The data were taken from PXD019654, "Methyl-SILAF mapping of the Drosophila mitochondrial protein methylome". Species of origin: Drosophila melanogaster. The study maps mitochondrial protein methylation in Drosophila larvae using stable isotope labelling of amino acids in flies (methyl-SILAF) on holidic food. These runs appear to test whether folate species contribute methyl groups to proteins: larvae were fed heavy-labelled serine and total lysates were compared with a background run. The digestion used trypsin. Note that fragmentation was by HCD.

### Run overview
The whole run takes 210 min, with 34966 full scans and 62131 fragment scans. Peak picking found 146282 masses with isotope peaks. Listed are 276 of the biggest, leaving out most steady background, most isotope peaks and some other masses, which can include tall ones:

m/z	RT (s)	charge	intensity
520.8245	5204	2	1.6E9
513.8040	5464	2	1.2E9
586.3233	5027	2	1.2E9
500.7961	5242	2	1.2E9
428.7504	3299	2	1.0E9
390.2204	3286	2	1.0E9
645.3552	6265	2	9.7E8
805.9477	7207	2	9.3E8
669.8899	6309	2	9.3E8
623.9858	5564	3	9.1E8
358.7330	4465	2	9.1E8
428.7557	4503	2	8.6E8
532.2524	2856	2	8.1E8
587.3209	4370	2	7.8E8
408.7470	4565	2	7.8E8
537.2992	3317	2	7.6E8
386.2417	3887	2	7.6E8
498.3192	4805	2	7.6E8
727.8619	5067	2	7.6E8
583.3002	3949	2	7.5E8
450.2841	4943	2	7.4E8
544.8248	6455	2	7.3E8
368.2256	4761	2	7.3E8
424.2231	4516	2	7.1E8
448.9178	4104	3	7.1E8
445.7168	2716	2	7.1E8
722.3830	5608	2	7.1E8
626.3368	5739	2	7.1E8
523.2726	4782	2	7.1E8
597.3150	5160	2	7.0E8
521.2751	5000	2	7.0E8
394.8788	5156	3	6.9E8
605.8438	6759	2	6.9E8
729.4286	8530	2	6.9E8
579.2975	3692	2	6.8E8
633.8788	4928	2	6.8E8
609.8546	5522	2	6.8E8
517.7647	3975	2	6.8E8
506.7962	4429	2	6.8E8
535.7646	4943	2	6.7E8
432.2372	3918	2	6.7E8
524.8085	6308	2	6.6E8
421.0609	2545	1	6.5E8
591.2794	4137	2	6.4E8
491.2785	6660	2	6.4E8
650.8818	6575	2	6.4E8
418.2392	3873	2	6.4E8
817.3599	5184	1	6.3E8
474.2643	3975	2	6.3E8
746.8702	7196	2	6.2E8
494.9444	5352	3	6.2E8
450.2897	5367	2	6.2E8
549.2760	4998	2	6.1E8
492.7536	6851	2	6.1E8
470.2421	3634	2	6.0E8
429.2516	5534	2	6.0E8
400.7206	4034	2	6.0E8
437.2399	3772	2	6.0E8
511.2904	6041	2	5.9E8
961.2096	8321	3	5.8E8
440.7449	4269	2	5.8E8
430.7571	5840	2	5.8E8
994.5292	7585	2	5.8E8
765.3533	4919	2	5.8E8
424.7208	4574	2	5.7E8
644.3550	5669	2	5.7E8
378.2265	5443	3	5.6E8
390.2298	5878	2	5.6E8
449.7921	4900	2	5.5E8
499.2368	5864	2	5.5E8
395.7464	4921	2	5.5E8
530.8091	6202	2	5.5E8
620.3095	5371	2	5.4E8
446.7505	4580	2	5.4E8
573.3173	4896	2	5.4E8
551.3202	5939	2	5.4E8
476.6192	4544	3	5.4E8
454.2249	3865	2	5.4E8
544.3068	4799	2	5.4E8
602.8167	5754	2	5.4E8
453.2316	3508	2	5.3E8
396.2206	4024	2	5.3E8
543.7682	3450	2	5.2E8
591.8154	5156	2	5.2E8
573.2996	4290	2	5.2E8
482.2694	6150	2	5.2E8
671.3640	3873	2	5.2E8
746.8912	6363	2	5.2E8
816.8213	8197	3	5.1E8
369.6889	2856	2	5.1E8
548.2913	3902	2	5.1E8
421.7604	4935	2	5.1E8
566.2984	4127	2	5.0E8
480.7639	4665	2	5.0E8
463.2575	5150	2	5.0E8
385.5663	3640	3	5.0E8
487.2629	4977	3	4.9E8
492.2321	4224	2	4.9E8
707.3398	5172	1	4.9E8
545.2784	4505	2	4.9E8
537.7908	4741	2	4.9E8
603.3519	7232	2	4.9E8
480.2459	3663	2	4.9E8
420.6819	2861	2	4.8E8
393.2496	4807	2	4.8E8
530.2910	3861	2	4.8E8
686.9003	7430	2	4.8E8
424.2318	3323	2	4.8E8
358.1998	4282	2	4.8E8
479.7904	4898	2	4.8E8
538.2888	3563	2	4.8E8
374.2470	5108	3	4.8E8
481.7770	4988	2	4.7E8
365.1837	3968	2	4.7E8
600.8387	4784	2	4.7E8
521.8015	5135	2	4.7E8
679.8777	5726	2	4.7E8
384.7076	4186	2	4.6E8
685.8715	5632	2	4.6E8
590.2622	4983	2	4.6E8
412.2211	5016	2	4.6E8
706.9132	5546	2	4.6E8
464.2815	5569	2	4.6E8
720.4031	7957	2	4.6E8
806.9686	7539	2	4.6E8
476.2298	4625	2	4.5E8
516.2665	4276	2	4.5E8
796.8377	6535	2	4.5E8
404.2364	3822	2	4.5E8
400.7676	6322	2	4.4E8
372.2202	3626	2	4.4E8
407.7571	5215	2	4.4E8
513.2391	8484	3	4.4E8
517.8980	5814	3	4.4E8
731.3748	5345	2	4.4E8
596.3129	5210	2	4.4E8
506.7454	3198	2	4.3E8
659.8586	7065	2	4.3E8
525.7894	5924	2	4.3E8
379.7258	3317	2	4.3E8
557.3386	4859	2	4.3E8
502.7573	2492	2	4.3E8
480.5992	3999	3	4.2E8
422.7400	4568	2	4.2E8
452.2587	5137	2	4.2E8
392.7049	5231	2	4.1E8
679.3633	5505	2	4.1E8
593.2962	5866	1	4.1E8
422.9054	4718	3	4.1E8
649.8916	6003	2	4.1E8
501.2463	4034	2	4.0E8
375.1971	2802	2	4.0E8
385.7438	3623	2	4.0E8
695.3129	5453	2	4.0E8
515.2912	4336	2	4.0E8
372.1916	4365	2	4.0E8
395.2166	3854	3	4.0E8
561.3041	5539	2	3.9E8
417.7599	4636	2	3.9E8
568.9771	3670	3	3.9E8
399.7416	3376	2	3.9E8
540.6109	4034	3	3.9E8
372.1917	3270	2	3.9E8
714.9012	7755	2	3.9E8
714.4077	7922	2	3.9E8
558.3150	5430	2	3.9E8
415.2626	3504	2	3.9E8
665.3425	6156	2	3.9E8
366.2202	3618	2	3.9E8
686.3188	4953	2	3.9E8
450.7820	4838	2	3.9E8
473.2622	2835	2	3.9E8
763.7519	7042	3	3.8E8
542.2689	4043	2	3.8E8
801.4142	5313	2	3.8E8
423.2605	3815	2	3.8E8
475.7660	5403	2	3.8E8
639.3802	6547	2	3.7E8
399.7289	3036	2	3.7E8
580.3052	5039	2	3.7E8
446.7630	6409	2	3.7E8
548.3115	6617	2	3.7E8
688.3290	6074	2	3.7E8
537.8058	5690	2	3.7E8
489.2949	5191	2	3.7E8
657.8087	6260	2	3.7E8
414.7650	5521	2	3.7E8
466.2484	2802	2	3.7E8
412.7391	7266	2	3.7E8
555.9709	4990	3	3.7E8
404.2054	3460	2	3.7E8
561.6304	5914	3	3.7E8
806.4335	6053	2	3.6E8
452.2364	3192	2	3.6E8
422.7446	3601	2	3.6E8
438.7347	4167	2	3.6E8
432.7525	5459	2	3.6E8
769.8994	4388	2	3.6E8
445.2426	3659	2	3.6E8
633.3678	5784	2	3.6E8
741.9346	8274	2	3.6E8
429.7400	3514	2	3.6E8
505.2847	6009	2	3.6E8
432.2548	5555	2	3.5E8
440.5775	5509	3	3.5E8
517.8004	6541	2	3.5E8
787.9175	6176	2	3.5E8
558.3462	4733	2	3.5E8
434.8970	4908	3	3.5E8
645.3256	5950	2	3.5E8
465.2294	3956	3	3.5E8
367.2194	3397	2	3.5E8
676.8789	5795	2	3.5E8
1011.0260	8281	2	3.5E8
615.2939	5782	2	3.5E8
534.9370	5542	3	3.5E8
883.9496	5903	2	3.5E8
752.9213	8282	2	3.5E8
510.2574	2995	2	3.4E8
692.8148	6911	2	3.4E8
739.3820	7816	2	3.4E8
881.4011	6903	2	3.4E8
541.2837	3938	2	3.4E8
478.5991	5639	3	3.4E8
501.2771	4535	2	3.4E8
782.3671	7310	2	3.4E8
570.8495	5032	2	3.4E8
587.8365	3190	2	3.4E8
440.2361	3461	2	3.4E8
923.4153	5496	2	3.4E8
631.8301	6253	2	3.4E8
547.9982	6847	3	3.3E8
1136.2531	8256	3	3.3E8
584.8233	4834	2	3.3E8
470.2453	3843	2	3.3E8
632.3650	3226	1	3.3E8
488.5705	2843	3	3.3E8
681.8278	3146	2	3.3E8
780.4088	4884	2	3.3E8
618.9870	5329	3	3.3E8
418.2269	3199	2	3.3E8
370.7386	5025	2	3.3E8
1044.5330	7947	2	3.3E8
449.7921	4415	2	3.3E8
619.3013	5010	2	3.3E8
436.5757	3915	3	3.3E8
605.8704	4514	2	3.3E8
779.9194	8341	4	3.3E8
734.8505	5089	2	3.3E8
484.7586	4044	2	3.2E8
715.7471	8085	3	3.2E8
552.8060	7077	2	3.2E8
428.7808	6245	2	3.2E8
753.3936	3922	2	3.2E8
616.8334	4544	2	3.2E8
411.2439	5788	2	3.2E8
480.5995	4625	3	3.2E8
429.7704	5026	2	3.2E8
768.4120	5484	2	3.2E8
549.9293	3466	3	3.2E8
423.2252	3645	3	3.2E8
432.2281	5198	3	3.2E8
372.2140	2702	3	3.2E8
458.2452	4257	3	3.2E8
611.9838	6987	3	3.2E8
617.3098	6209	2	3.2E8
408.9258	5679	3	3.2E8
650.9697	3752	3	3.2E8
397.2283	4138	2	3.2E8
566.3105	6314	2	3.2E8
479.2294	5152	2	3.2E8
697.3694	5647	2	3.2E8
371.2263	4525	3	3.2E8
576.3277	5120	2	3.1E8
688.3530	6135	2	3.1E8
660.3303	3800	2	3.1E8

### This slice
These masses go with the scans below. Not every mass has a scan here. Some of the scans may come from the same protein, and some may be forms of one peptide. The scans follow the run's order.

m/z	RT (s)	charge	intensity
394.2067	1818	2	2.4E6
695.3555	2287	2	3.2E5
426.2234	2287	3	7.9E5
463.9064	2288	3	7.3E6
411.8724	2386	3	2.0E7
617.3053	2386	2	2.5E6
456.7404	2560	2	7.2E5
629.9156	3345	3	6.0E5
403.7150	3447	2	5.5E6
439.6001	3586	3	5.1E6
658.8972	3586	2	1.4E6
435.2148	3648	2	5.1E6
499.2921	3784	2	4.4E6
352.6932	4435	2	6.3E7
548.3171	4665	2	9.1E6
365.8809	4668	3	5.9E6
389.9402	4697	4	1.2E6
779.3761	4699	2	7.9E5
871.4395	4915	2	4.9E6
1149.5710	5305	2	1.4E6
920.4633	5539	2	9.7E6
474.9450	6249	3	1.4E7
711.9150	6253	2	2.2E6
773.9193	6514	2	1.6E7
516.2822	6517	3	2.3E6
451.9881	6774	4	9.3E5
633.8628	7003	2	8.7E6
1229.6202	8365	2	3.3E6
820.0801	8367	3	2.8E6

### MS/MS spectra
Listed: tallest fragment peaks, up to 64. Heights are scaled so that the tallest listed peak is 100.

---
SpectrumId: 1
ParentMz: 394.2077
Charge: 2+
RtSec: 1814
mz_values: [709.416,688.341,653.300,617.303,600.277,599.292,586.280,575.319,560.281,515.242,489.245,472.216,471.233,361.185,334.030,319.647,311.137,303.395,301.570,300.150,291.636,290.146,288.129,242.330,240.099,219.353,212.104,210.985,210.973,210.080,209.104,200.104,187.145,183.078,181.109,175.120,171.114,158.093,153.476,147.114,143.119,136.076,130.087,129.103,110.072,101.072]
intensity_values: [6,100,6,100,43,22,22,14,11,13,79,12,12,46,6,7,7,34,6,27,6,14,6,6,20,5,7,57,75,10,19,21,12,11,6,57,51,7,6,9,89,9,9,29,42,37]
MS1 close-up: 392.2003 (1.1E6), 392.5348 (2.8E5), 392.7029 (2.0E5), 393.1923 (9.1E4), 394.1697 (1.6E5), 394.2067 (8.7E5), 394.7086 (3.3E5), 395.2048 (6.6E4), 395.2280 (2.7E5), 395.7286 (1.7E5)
Ions assigned:
175.120,y1 +R
290.146,y2 +D
361.185,y3 +A
489.245,y4 +Q
617.303,y5 +Q
688.341,y6 +A
171.114,b2 +VA
158.093,y1-NH3
471.233,y4-H2O
472.216,y4-NH3
599.292,y5-H2O
600.277,y5-NH3
300.150,y5-H2O++
143.119,a2
200.104,internal-AQ
101.072,imm Q
Possible peptides: {"VAQQADR": "99%"}

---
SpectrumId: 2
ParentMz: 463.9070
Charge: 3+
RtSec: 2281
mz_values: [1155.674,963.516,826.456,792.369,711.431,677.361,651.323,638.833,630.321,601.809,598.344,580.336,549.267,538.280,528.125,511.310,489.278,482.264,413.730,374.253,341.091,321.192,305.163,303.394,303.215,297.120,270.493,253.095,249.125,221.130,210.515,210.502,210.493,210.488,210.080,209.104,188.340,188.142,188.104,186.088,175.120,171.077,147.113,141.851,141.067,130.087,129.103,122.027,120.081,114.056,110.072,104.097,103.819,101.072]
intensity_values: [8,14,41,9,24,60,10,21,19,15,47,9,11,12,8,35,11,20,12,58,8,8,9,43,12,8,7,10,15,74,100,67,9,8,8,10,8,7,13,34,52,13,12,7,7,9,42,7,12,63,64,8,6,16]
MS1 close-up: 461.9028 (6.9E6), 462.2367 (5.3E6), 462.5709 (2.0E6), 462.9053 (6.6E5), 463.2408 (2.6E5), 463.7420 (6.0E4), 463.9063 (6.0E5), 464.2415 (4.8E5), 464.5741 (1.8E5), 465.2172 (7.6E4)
Ions assigned:
175.120,y1 +R
303.215,y2 +K
374.253,y3 +A
511.310,y4 +H
598.344,y5 +S
711.431,y6 +I
826.456,y7 +D
413.730,y7++
963.516,y8 +H
482.264,y8++
638.833,y11++ +GQQ
114.056,b1 +(+42.01)-A
171.077,b2 +G
792.369,b7
580.336,y5-H2O
601.809,y10-NH3++
630.321,y11-NH3++
186.088,internal-GQ
209.104,internal-HA
253.095,internal-HD
101.072,imm Q
110.072,imm H
Possible peptides: {"(+42.01)-AGQQHDISHAKR": "99%"}

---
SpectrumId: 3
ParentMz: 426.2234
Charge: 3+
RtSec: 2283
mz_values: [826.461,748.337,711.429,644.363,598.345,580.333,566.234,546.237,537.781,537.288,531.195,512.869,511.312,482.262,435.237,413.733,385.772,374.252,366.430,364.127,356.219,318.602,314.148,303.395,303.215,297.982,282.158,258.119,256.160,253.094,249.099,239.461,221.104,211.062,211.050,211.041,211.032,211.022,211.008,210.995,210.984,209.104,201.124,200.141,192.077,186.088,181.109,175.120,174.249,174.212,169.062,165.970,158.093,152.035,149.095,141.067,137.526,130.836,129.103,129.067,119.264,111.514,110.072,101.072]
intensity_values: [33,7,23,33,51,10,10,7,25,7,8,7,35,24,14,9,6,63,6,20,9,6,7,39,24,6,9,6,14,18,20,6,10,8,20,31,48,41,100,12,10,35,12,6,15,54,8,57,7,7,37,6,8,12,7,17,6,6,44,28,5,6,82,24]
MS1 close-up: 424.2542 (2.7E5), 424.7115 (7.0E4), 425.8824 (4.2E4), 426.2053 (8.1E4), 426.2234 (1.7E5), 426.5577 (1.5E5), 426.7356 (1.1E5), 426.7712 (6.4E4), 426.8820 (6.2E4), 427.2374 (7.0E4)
Compared with scan 2, the neutral mass is about 113.05 Da lighter. The two peak together, so the shorter may have broken off the longer in the ion source. Recurring here: scan 2's y2, y3, y4, y5, y6, y7, y7++ and y8++.
Ions assigned:
175.120,y1 +R
303.215,y2 +K
374.252,y3 +A
511.312,y4 +H
256.160,y4++
598.345,y5 +S
711.429,y6 +I
356.219,y6++
826.461,y7 +D
413.733,y7++
482.262,y8++ +H
186.088,b2 +GQ
314.148,b3 +Q
566.234,b5 +HD
580.333,y5-H2O
537.288,y9-H2O++
537.781,y9-NH3++
169.062,b2-NH3
748.337,b7-H2O
158.093,a2
181.109,internal-HA-CO
200.141,internal-AK
201.124,internal-IS
209.104,internal-HA
253.094,internal-HD
101.072,imm Q
110.072,imm H
Possible peptides: {"GQQHDISHAKR": "99%"}

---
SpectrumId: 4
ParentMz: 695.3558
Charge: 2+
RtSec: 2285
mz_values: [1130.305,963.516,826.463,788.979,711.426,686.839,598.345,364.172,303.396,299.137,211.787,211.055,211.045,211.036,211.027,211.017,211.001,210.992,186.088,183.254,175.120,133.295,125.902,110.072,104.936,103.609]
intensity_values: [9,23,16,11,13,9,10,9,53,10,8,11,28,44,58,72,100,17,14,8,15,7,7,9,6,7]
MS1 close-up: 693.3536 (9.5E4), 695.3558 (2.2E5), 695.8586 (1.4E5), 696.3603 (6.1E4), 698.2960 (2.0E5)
The same neutral mass as scan 2, in a different charge state and at about the same time. The peaks in common include scan 2's y1, y5, y6, y7 and y8.
Ions assigned:
175.120,y1 +R
598.345,y5
711.426,y6 +I
826.463,y7 +D
963.516,y8 +H
299.137,b3 +(+42.01)-AGQ
686.839,parent-NH3++
110.072,imm H
Possible peptides: {"(+42.01)-AGQQHDISHAKR": "99%"}

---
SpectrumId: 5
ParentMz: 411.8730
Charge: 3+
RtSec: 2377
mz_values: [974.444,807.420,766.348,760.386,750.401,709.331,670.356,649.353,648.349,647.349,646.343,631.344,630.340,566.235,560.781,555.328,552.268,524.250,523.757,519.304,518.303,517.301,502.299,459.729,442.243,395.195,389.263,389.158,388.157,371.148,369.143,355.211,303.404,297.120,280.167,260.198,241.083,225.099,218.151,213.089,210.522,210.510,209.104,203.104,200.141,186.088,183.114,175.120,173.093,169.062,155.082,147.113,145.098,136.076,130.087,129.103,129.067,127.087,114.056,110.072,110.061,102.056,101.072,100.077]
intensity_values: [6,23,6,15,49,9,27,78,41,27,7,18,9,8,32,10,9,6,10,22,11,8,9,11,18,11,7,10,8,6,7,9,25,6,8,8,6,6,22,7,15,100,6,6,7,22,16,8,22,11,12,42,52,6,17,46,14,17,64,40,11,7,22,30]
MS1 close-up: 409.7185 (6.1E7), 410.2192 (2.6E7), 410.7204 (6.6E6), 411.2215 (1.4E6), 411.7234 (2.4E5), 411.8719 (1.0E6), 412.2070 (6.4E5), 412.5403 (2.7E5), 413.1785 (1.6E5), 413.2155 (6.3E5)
Relative to scan 4, this peptide measures about 156.10 Da lighter. Moved by the same mass: that scan's y5 to 442.243 (y4 here), y6 to 555.328 (y5 here), y7 to 670.356 (y6 here), y8 to 807.420 (y7 here).
Ions assigned:
147.113,y1 +K
218.151,y2 +A
355.211,y3 +H
442.243,y4 +S
555.328,y5 +I
670.356,y6 +D
807.420,y7 +H
560.781,y10++ +GQQ
114.056,b1 +(+42.01)-A
129.103,y1-H2O
130.087,y1-NH3
200.141,y2-H2O
459.729,y8-NH3++
523.757,y9-NH3++
552.268,y10-NH3++
101.072,imm Q
110.072,imm H
Possible peptides: {"(+42.01)-AGQQHDISHAK": "99%"}

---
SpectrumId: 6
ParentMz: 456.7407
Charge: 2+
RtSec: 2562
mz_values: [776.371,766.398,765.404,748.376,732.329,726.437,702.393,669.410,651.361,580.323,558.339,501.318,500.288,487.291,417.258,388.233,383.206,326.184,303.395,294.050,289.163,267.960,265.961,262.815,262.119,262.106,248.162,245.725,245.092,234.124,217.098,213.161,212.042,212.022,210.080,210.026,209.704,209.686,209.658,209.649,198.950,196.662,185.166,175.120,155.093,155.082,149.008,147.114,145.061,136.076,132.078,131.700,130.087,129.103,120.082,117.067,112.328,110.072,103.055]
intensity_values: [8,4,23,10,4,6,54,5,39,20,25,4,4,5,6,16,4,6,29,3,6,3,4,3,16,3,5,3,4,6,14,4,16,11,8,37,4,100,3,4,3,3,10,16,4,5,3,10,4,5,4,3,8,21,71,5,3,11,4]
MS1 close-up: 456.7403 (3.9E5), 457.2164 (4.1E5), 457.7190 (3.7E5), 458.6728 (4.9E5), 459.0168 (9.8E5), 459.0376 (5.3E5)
Ions assigned:
175.120,y1 +R
417.258,y3 +NK
580.323,y4 +Y
651.361,y5 +A
326.184,y5++
765.404,y6 +N
383.206,y6++
262.119,b2 +FN
748.376,y6-NH3
245.092,b2-NH3
234.124,a2
120.082,imm F
136.076,imm Y
Possible peptides: {"FNAYNKR": "98%"}

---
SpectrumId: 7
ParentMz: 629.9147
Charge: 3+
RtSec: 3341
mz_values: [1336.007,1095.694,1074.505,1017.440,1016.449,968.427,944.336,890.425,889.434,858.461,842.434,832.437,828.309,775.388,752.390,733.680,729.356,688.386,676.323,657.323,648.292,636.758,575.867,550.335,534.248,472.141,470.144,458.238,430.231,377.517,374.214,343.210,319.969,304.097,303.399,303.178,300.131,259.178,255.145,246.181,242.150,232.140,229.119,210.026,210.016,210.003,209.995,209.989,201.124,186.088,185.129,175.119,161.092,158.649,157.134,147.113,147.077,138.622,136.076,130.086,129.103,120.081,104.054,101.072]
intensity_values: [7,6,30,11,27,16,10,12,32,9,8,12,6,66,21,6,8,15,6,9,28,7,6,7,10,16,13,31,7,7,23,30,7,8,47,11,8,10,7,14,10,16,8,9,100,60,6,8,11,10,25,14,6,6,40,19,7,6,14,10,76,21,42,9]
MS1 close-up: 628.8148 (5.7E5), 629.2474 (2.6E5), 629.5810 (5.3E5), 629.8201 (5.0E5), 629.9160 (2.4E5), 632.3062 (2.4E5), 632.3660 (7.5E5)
Ions assigned: -
Possible peptides: unidentified

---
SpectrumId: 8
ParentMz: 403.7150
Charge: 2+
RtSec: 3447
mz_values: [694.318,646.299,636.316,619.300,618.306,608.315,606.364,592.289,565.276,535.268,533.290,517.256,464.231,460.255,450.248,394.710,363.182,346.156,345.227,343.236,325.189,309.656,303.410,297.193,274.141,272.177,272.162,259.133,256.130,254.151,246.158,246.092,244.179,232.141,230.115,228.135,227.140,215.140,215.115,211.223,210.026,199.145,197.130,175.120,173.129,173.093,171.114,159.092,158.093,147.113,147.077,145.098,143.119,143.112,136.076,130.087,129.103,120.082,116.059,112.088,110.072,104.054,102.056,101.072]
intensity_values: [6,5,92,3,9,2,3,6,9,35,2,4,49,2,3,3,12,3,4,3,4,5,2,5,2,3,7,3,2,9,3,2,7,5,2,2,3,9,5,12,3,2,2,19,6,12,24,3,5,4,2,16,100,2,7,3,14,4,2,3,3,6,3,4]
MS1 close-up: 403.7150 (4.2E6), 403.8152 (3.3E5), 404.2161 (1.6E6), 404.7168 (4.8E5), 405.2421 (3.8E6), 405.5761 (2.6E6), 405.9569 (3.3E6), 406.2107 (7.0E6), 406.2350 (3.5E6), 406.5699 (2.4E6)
Ions assigned:
175.120,y1 +R
232.141,y2 +G
363.182,y3 +M
464.231,y4 +T
535.268,y5 +A
636.316,y6 +T
171.114,b2 +GI
272.162,b3 +T
158.093,y1-NH3
215.115,y2-NH3
346.156,y3-NH3
517.256,y5-H2O
259.133,y5-H2O++
618.306,y6-H2O
309.656,y6-H2O++
254.151,b3-H2O
325.189,b4-H2O
143.119,a2
394.710,parent-H2O++
145.098,internal-TA-CO
173.093,internal-TA
197.130,internal-IT-H2O
215.140,internal-IT
256.130,internal-TAT-H2O
274.141,internal-TAT
104.054,imm M
112.088,imm R-NH3
Possible peptides: {"GITATMGR": "98%"}

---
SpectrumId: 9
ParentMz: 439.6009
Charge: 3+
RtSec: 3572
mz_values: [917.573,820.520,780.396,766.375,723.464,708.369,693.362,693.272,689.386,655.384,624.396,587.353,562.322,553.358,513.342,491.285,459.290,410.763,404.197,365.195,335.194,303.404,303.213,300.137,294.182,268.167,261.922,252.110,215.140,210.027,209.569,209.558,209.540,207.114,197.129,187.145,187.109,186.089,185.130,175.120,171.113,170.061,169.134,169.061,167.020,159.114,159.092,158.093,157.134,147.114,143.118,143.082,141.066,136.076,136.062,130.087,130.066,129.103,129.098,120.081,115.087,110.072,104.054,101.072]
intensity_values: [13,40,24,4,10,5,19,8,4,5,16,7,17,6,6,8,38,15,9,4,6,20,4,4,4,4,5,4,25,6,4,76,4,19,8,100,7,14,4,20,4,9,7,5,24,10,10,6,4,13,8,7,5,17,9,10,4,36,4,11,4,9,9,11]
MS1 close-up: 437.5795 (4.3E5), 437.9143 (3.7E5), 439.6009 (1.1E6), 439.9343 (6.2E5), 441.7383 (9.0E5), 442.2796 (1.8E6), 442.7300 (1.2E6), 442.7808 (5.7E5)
Ions assigned:
175.120,y1 +R
303.213,y2 +K
553.358,y4 +IH
624.396,y5 +A
723.464,y6 +V
820.520,y7 +P
410.763,y7++
917.573,y8 +P
459.290,y8++
215.140,b2 +TL
158.093,y1-NH3
197.129,b2-H2O
268.167,b3-H2O
187.145,a2
294.182,internal-PPV
110.072,imm H
Possible peptides: {"TLANPPVAIHKR": "99%"}

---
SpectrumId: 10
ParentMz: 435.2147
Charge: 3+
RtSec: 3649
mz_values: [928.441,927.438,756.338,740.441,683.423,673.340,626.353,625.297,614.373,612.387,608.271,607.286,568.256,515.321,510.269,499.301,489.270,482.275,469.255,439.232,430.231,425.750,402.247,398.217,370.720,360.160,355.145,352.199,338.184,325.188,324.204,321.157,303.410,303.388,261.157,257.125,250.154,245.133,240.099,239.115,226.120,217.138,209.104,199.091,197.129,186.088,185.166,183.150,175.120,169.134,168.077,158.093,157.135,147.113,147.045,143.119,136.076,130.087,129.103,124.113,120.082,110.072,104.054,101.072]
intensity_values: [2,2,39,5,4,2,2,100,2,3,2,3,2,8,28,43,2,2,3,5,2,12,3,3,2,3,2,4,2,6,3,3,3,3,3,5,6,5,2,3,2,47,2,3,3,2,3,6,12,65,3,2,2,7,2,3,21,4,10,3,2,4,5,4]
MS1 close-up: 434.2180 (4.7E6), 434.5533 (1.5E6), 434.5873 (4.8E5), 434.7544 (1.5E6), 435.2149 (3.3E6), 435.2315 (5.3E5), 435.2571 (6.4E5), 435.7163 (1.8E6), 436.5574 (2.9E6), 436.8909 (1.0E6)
Ions assigned: -
Possible peptides: unassigned

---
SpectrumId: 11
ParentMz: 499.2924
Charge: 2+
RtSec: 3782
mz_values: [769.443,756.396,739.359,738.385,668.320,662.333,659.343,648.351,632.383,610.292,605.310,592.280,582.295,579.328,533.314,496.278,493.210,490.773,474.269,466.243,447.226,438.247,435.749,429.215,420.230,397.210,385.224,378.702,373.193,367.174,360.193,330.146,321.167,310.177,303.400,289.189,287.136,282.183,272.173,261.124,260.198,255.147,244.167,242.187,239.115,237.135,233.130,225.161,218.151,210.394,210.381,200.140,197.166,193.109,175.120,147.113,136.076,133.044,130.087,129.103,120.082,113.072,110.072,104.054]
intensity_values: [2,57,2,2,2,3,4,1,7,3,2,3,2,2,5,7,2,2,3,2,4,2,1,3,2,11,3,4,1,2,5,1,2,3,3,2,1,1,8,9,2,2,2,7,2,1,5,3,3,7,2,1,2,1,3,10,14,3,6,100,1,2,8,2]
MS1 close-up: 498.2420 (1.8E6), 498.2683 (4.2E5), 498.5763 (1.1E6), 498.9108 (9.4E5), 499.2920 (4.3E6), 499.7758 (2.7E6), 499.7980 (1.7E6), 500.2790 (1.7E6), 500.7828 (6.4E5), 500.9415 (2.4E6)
Ions assigned:
147.113,y1 +K
310.177,y2 +Y
397.210,y3 +S
496.278,y4 +V
659.343,y5 +Y
756.396,y6 +P
378.702,y6++
242.187,b2 +LK
129.103,y1-H2O
130.087,y1-NH3
321.167,y5-H2O++
738.385,y6-H2O
225.161,b2-NH3
490.773,parent-NH3++
360.193,internal-PYV
447.226,internal-PYVS
610.292,internal-PYVSY
136.076,imm Y
Possible peptides: {"LKPYVSYK": "99%"}
Another precursor seems to contribute: ITHC(+57.02)GVYGMGQAAK/3 at m/z 498.24, with y2 218.151, y3 289.189, y5 474.269, y6 605.310, y7 662.333, b6 668.320

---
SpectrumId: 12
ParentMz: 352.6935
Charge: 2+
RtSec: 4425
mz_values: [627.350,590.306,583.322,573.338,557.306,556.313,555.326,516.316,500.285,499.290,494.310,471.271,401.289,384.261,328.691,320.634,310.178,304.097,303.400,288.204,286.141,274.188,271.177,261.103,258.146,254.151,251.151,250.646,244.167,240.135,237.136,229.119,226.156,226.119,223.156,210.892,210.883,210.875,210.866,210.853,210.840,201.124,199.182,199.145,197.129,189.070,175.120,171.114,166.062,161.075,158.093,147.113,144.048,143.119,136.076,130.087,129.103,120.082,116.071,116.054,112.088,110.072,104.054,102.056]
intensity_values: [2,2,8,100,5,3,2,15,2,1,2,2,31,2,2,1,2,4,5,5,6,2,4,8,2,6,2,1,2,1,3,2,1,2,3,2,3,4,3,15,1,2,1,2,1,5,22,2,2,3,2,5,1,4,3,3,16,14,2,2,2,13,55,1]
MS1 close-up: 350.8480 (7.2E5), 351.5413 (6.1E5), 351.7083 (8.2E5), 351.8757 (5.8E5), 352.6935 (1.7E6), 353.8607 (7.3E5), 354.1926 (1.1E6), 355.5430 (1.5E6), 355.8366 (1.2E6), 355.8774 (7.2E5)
Ions assigned:
147.113,y1 +K
516.316,y5
573.338,y6 +G
189.070,b2 +MG
129.103,y1-H2O
130.087,y1-NH3
201.124,y2-NH3
499.290,y5-NH3
556.313,y6-NH3
161.075,a2
143.119,internal-GI-CO
171.114,internal-GI
104.054,imm M
Possible peptides: {"MGIGQAK": "65%"}

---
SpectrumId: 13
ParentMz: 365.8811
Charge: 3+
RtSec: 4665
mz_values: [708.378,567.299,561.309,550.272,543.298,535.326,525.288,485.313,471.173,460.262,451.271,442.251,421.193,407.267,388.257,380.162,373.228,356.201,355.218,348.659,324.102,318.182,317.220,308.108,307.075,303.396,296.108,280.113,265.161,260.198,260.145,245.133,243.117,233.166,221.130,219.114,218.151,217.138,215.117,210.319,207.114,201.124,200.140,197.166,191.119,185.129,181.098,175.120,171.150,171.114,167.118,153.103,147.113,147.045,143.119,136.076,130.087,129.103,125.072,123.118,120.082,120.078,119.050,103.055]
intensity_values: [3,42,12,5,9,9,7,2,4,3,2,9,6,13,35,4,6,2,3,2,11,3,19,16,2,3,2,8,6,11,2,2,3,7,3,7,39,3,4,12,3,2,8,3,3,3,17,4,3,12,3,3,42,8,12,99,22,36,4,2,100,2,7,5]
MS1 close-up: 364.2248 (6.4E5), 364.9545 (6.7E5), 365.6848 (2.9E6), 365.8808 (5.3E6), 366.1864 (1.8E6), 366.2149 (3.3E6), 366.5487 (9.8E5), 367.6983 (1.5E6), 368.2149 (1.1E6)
Ions assigned:
147.113,y1 +K
218.151,y2 +A
317.220,y3 +V
388.257,y4 +A
535.326,y5 +F
260.145,b2 +KM
373.228,b3 +L
460.262,b4 +S
561.309,b5 +T
708.378,b6 +F
129.103,y1-H2O
130.087,y1-NH3
200.140,y2-H2O
201.124,y2-NH3
243.117,b2-NH3
355.218,b3-H2O
356.201,b3-NH3
442.251,b4-H2O
543.298,b5-H2O
143.119,internal-AV-CO
171.114,internal-AV
191.119,internal-FA-CO
217.138,internal-ML-CO
219.114,internal-FA
245.133,internal-ML
318.182,internal-FAV
120.082,imm F
Possible peptides: {"KMLSTFAVAK": "99%"}

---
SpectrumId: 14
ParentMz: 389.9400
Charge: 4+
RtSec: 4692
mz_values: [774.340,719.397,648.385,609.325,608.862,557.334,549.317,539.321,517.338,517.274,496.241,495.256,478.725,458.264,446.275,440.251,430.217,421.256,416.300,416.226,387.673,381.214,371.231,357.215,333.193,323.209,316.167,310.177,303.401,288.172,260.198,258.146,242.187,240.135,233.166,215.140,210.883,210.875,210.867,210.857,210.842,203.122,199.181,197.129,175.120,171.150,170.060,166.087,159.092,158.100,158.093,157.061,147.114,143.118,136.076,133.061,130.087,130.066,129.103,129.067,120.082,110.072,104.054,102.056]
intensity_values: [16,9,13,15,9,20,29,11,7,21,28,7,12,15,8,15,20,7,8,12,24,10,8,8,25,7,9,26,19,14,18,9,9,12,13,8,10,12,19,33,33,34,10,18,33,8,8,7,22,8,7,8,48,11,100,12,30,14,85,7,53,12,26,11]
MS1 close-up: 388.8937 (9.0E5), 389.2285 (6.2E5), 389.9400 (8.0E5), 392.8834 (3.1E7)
Ions assigned:
147.114,y1 +K
333.193,y2 +W
774.340,b6
387.673,b6++
129.103,y1-H2O
130.087,y1-NH3
316.167,y2-NH3
478.725,b8-H2O++
240.135,internal-GIS-H2O
258.146,internal-GIS
102.056,imm E
104.054,imm M
110.072,imm H
136.076,imm Y
159.092,imm W
Possible peptides: {"MYRHEGISSYWK": "65%"}

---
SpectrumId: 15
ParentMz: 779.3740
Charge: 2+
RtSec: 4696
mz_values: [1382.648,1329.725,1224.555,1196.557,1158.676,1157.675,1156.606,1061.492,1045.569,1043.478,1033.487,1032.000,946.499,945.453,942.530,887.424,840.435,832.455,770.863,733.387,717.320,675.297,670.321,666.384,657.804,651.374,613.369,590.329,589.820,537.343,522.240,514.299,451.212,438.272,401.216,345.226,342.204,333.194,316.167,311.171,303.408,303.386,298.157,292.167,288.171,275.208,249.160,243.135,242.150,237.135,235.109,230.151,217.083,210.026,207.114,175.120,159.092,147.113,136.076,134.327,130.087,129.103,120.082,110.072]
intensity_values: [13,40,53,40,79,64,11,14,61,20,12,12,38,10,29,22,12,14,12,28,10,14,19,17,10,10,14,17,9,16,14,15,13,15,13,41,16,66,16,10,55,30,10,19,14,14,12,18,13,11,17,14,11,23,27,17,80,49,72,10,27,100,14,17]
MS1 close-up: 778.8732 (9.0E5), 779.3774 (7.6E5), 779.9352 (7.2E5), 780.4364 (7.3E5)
Ions assigned:
147.113,y1 +K
333.194,y2 +W
670.321,y5 +SSY
840.435,y7 +GI
451.212,b3 +MYR
717.320,b5 +HE
887.424,b7 +GI
1061.492,b9 +SS
1224.555,b10 +Y
129.103,y1-H2O
130.087,y1-NH3
316.167,y2-NH3
1043.478,b9-H2O
522.240,b9-H2O++
1033.487,a9
1196.557,a10
110.072,imm H
136.076,imm Y
159.092,imm W
Possible peptides: {"MYRHEGISSYWK at M+1": "99%"}

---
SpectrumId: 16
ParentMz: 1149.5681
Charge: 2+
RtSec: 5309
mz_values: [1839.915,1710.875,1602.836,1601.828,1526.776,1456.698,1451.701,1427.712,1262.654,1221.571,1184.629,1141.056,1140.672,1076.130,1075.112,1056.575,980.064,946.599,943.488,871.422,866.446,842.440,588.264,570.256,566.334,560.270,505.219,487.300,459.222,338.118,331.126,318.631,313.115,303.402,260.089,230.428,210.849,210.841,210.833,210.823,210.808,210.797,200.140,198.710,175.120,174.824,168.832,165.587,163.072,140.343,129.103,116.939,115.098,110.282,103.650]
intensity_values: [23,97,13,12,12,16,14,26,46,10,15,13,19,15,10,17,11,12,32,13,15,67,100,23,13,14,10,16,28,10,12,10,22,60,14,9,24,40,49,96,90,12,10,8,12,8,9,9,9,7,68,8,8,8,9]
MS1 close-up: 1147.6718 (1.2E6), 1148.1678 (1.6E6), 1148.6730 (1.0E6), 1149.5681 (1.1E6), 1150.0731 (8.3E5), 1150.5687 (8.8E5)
Ions assigned:
175.120,y1 +R
487.300,y4 +ALQ
842.440,y7 +PEE
943.488,y8 +T
1056.575,y9 +L
1184.629,y10 +Q
1427.712,y12 +NE
1526.776,y13 +V
1710.875,y15 +PS
1839.915,y16 +E
260.089,b3 +DGS
331.126,b4 +A
459.222,b5 +K
588.264,b6 +E
871.422,b9 +PSV
1456.698,b14
313.115,b4-H2O
570.256,b6-H2O
560.270,a6
1141.056,parent-NH3++
200.140,internal-AK
Possible peptides: {"DGSAKEPSVNEQLTPEEALQR": "99%"}

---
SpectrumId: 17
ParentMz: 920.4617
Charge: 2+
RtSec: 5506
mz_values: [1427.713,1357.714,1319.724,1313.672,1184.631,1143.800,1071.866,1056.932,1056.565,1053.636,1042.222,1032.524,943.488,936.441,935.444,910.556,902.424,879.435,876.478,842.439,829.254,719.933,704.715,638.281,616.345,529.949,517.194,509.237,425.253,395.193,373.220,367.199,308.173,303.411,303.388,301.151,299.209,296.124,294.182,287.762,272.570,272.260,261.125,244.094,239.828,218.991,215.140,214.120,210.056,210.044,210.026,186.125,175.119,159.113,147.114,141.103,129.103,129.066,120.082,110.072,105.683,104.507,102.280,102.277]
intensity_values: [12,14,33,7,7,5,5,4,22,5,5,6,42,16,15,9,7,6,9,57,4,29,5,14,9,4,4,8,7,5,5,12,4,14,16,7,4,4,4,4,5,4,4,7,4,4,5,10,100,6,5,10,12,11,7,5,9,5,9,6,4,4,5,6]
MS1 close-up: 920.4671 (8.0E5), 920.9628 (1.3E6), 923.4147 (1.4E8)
Relative to scan 16, the neutral mass is about 458.21 Da lighter. Recurring here: that scan's y1, y7, y8, y9, y10 and y12.
Ions assigned:
175.119,y1 +R
616.345,y5
842.439,y7 +PE
943.488,y8 +T
1056.565,y9 +L
1184.631,y10 +Q
1313.672,y11 +E
1427.713,y12 +N
296.124,b3-H2O
395.193,b4-H2O
509.237,b5-H2O
638.281,b6-H2O
301.151,internal-SVN
Possible peptides: {"EPSVNEQLTPEEALQR": "99%"}

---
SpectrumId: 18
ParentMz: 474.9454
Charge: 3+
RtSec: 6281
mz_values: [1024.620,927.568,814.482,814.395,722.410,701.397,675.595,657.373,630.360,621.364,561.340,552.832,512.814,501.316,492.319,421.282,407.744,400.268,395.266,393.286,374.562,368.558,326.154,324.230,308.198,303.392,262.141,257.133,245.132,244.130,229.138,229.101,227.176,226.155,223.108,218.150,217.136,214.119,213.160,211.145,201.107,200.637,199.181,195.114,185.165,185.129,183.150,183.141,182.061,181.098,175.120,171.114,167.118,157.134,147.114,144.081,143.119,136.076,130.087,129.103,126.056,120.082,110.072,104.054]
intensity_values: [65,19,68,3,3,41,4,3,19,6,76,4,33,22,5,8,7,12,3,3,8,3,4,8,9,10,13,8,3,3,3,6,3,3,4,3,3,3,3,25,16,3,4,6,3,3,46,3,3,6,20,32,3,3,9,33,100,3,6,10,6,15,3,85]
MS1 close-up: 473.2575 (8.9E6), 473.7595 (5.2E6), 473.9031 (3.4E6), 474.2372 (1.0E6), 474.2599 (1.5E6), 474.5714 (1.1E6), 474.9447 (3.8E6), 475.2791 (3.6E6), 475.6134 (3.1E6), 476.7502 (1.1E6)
Ions assigned:
175.120,y1 +R
400.268,y3 +PK
200.637,y3++
501.316,y4 +T
630.360,y5 +E
701.397,y6 +A
814.482,y7 +L
407.744,y7++
927.568,y8 +I
1024.620,y9 +P
512.814,y9++
561.340,y10++ +P
374.562,y10+++
171.114,b2 +GI
552.832,y10-NH3++
143.119,a2
157.134,internal-LA-CO
167.118,internal-PP-CO
183.150,internal-PI-CO
185.129,internal-LA
195.114,internal-PP
199.181,internal-IL-CO
201.107,internal-MP-CO
211.145,internal-PI
217.136,internal-IM-CO
226.155,internal-PK
227.176,internal-IL
229.101,internal-MP
245.132,internal-IM
308.198,internal-PPI
324.230,internal-PIL
326.154,internal-MPP
395.266,internal-PILA
421.282,internal-PPIL
492.319,internal-PPILA
621.364,internal-PPILAE
104.054,imm M
Possible peptides: {"GIMPPILAETPKR": "99%"}

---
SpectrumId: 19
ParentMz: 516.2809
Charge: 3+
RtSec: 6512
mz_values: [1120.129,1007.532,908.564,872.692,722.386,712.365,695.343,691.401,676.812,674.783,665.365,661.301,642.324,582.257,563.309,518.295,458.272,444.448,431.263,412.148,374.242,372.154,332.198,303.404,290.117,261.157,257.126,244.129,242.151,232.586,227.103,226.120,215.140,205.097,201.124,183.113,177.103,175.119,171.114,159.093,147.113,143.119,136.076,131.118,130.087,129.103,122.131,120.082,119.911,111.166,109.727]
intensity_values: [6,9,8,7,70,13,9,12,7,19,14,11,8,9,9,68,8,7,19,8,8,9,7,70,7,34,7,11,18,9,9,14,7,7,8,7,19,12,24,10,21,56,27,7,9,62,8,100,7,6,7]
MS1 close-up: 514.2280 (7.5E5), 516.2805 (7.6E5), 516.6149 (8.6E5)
Ions assigned:
147.113,y1 +K
261.157,y2 +N
374.242,y3 +L
431.263,y4 +G
518.295,y5 +S
665.365,y6 +F
722.386,y7 +G
171.114,b2 +GI
712.365,b7
129.103,y1-H2O
130.087,y1-NH3
244.129,y2-NH3
695.343,b7-NH3
143.119,a2
177.103,internal-GF-CO
205.097,internal-GF
242.151,internal-IQ
257.126,internal-QQ
372.154,internal-QQD
120.082,imm F
Possible peptides: {"GIIQQDGLGFSGLNK": "99%"}

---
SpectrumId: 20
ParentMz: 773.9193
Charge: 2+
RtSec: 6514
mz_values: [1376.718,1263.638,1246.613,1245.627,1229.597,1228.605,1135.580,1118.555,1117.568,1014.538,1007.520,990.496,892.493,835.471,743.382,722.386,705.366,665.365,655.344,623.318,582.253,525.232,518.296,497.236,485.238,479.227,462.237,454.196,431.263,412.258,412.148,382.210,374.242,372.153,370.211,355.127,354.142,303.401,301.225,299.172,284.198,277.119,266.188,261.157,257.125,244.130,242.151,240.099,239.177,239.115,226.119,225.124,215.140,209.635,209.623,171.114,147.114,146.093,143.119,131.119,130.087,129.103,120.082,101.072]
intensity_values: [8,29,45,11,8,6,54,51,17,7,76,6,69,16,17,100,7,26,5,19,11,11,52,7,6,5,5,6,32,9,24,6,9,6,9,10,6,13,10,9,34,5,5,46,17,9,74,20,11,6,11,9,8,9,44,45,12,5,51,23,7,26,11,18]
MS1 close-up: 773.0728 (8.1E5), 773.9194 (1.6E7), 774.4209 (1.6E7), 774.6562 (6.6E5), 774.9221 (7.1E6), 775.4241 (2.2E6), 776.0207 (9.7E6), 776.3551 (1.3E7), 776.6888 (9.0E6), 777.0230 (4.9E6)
The same neutral mass as scan 19, in a different charge state and at about the same time. The peaks in common include that scan's b2, y1, y2, y3, y4, y5, y6 and y7.
Ions assigned:
147.114,y1 +K
261.157,y2 +N
374.242,y3 +L
431.263,y4 +G
518.296,y5 +S
665.365,y6 +F
722.386,y7 +G
835.471,y8 +L
892.493,y9 +G
1007.520,y10 +D
1135.580,y11 +Q
1263.638,y12 +Q
1376.718,y13 +I
171.114,b2 +GI
284.198,b3 +I
412.258,b4 +Q
655.344,b6 +QD
129.103,y1-H2O
130.087,y1-NH3
244.130,y2-NH3
705.366,y7-NH3
990.496,y10-NH3
1117.568,y11-H2O
1118.555,y11-NH3
1245.627,y12-H2O
1246.613,y12-NH3
623.318,y12-H2O++
266.188,b3-H2O
143.119,a2
242.151,internal-IQ
257.125,internal-QQ
370.211,internal-IQQ
372.153,internal-QQD
485.238,internal-IQQD
101.072,imm Q
120.082,imm F
Possible peptides: {"GIIQQDGLGFSGLNK": "99%"}

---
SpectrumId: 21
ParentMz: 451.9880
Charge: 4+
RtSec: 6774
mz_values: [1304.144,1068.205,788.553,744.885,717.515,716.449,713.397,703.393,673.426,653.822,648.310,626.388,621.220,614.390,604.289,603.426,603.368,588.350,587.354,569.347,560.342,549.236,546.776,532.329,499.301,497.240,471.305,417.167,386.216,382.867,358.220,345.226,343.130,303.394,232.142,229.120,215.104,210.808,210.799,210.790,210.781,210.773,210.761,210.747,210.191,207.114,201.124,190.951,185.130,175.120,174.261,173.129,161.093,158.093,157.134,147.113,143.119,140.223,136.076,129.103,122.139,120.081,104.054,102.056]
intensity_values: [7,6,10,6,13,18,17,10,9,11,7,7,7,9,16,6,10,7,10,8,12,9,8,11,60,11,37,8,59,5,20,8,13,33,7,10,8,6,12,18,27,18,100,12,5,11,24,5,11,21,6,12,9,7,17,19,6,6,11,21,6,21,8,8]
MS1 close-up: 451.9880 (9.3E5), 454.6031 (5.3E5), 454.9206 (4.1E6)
Ions assigned: -
Possible peptides: no confident match

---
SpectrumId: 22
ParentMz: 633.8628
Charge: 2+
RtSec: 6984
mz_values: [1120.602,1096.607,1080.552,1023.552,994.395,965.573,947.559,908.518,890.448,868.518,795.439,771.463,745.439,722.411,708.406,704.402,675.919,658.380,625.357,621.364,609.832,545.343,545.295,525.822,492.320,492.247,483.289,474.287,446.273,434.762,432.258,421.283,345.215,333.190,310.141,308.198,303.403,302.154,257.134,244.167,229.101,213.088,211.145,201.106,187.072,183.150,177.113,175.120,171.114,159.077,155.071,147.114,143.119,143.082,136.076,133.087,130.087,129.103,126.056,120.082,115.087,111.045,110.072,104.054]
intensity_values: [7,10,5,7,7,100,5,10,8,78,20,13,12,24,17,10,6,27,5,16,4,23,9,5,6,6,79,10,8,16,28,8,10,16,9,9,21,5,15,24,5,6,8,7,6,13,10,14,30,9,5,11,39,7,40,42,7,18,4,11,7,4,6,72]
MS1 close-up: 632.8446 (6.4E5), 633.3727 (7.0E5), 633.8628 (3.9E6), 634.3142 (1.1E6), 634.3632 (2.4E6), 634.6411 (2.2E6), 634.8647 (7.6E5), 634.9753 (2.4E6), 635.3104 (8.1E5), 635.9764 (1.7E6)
Relative to scan 18, the neutral mass is about 156.10 Da lighter. Recurring here: scan 18's b2. Shifted by that mass: scan 18's y3 to 244.167 (y2 here), y4 to 345.215 (y3 here), y6 to 545.295 (y5 here), y7 to 658.380 (y6 here), y8 to 771.463 (y7 here).
Ions assigned:
147.114,y1 +K
244.167,y2 +P
345.215,y3 +T
545.295,y5 +AE
658.380,y6 +L
771.463,y7 +I
868.518,y8 +P
434.762,y8++
965.573,y9 +P
483.289,y9++
1096.607,y10 +M
171.114,b2 +GI
302.154,b3 +M
1023.552,b10
1120.602,b11 +P
129.103,y1-H2O
130.087,y1-NH3
947.559,y9-H2O
474.287,y9-H2O++
143.119,a2
183.150,internal-PI-CO
201.106,internal-MP-CO
211.145,internal-PI
229.101,internal-MP
308.198,internal-PPI
421.283,internal-PPIL
492.320,internal-PPILA
621.364,internal-PPILAE
625.357,internal-PILAET
104.054,imm M
Possible peptides: {"GIMPPILAETPK": "99%"}

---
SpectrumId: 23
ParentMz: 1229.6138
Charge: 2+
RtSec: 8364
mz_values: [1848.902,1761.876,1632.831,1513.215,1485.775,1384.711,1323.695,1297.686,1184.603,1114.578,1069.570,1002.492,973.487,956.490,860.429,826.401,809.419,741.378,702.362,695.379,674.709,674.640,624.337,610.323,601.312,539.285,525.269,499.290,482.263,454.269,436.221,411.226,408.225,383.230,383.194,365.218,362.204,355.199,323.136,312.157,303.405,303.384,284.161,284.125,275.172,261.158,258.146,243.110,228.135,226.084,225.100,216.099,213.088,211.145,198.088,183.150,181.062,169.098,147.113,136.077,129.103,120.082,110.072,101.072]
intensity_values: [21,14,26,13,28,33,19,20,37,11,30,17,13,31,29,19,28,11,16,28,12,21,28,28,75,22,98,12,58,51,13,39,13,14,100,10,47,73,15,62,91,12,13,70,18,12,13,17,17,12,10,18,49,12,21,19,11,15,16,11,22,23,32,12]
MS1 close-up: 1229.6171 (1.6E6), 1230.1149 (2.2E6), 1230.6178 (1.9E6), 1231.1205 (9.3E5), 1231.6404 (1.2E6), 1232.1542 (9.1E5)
Ions assigned:
147.113,y1 +K
275.172,y2 +Q
362.204,y3 +S
525.269,y4 +Y
624.337,y5 +V
695.379,y6 +A
809.419,y7 +N
956.490,y8 +F
1069.570,y9 +L
1184.603,y10 +D
1297.686,y11 +L
1384.711,y12 +S
1485.775,y13 +T
1632.831,y14 +F
1761.876,y15 +E
1848.902,y16 +S
169.098,b2 +AP
284.125,b3 +D
383.194,b4 +V
482.263,b5 +V
610.323,b6 +Q
826.401,b8 +SE
129.103,y1-H2O
258.146,y2-NH3
355.199,a4
454.269,a5
198.088,internal-QS-H2O
213.088,internal-PD
216.099,internal-QS
228.135,internal-VQ
312.157,internal-PDV
411.226,internal-PDVV
539.285,internal-PDVVQ
101.072,imm Q
120.082,imm F
136.077,imm Y
Possible peptides: {"APDVVQSEFTSLDLFNAVYSQK": "99%"}

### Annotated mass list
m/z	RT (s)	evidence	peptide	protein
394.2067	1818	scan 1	VAQQADR	Mitochondrial 2-oxodicarboxylate carrier (Q9V3T2)
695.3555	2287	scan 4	(+42.01)-AGQQHDISHAKR	Mitochondrial 2-oxodicarboxylate carrier (Q9V3T2)
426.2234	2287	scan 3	GQQHDISHAKR	Mitochondrial 2-oxodicarboxylate carrier (Q9V3T2)
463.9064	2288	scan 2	(+42.01)-AGQQHDISHAKR	Mitochondrial 2-oxodicarboxylate carrier (Q9V3T2)
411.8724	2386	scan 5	(+42.01)-AGQQHDISHAK	Mitochondrial 2-oxodicarboxylate carrier (Q9V3T2)
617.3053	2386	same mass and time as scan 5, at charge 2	(+42.01)-AGQQHDISHAK	Mitochondrial 2-oxodicarboxylate carrier (Q9V3T2)
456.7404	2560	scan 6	FNAYNKR	mRpL41
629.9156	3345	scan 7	no label	-
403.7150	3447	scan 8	GITATMGR	Mitochondrial 2-oxodicarboxylate carrier (Q9V3T2)
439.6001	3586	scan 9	TLANPPVAIHKR	mRpL41
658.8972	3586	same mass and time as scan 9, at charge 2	TLANPPVAIHKR	mRpL41
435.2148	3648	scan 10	no label	-
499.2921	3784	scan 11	LKPYVSYK	mRpL41
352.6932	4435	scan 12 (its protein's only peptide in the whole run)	MGIGQAK (uncertain)	SCP domain-containing protein (Q9VI35), if the peptide is right (rests on one peptide)
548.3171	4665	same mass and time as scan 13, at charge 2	KMLSTFAVAK	Mitochondrial 2-oxodicarboxylate carrier (Q9V3T2)
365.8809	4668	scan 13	KMLSTFAVAK	Mitochondrial 2-oxodicarboxylate carrier (Q9V3T2)
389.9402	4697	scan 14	MYRHEGISSYWK (uncertain)	Mitochondrial 2-oxodicarboxylate carrier (Q9V3T2), if the peptide is right
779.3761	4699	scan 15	MYRHEGISSYWK at M+1	Mitochondrial 2-oxodicarboxylate carrier (Q9V3T2)
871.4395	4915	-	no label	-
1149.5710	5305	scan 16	DGSAKEPSVNEQLTPEEALQR	mRpL41
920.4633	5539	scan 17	EPSVNEQLTPEEALQR	mRpL41
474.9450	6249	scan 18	GIMPPILAETPKR	Mitochondrial 2-oxodicarboxylate carrier (Q9V3T2)
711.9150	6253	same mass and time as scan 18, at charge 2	GIMPPILAETPKR	Mitochondrial 2-oxodicarboxylate carrier (Q9V3T2)
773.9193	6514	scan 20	GIIQQDGLGFSGLNK	Mitochondrial 2-oxodicarboxylate carrier (Q9V3T2)
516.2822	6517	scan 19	GIIQQDGLGFSGLNK	Mitochondrial 2-oxodicarboxylate carrier (Q9V3T2)
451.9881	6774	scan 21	no label	-
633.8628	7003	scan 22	GIMPPILAETPK	Mitochondrial 2-oxodicarboxylate carrier (Q9V3T2)
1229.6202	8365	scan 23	APDVVQSEFTSLDLFNAVYSQK	mRpL41
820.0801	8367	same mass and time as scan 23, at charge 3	APDVVQSEFTSLDLFNAVYSQK	mRpL41

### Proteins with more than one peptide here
- Scans 1, 2, 3, 4, 5, 8, 13, 15, 18, 19, 20 and 22: 10 peptides of Mitochondrial 2-oxodicarboxylate carrier (Dmel\CG5254, Q9V3T2). These scans cover residues 2-13, 70-94, 143-149 and 152-184 of its 306 residues. Scan 14 may belong here too.
- Scans 6, 9, 11, 16, 17 and 23: 6 peptides of Large ribosomal subunit protein mL41 (mRpL41, Q7JZM8). These scans cover residues 34-40, 51-62, 95-124 and 137-157 of its 166 residues.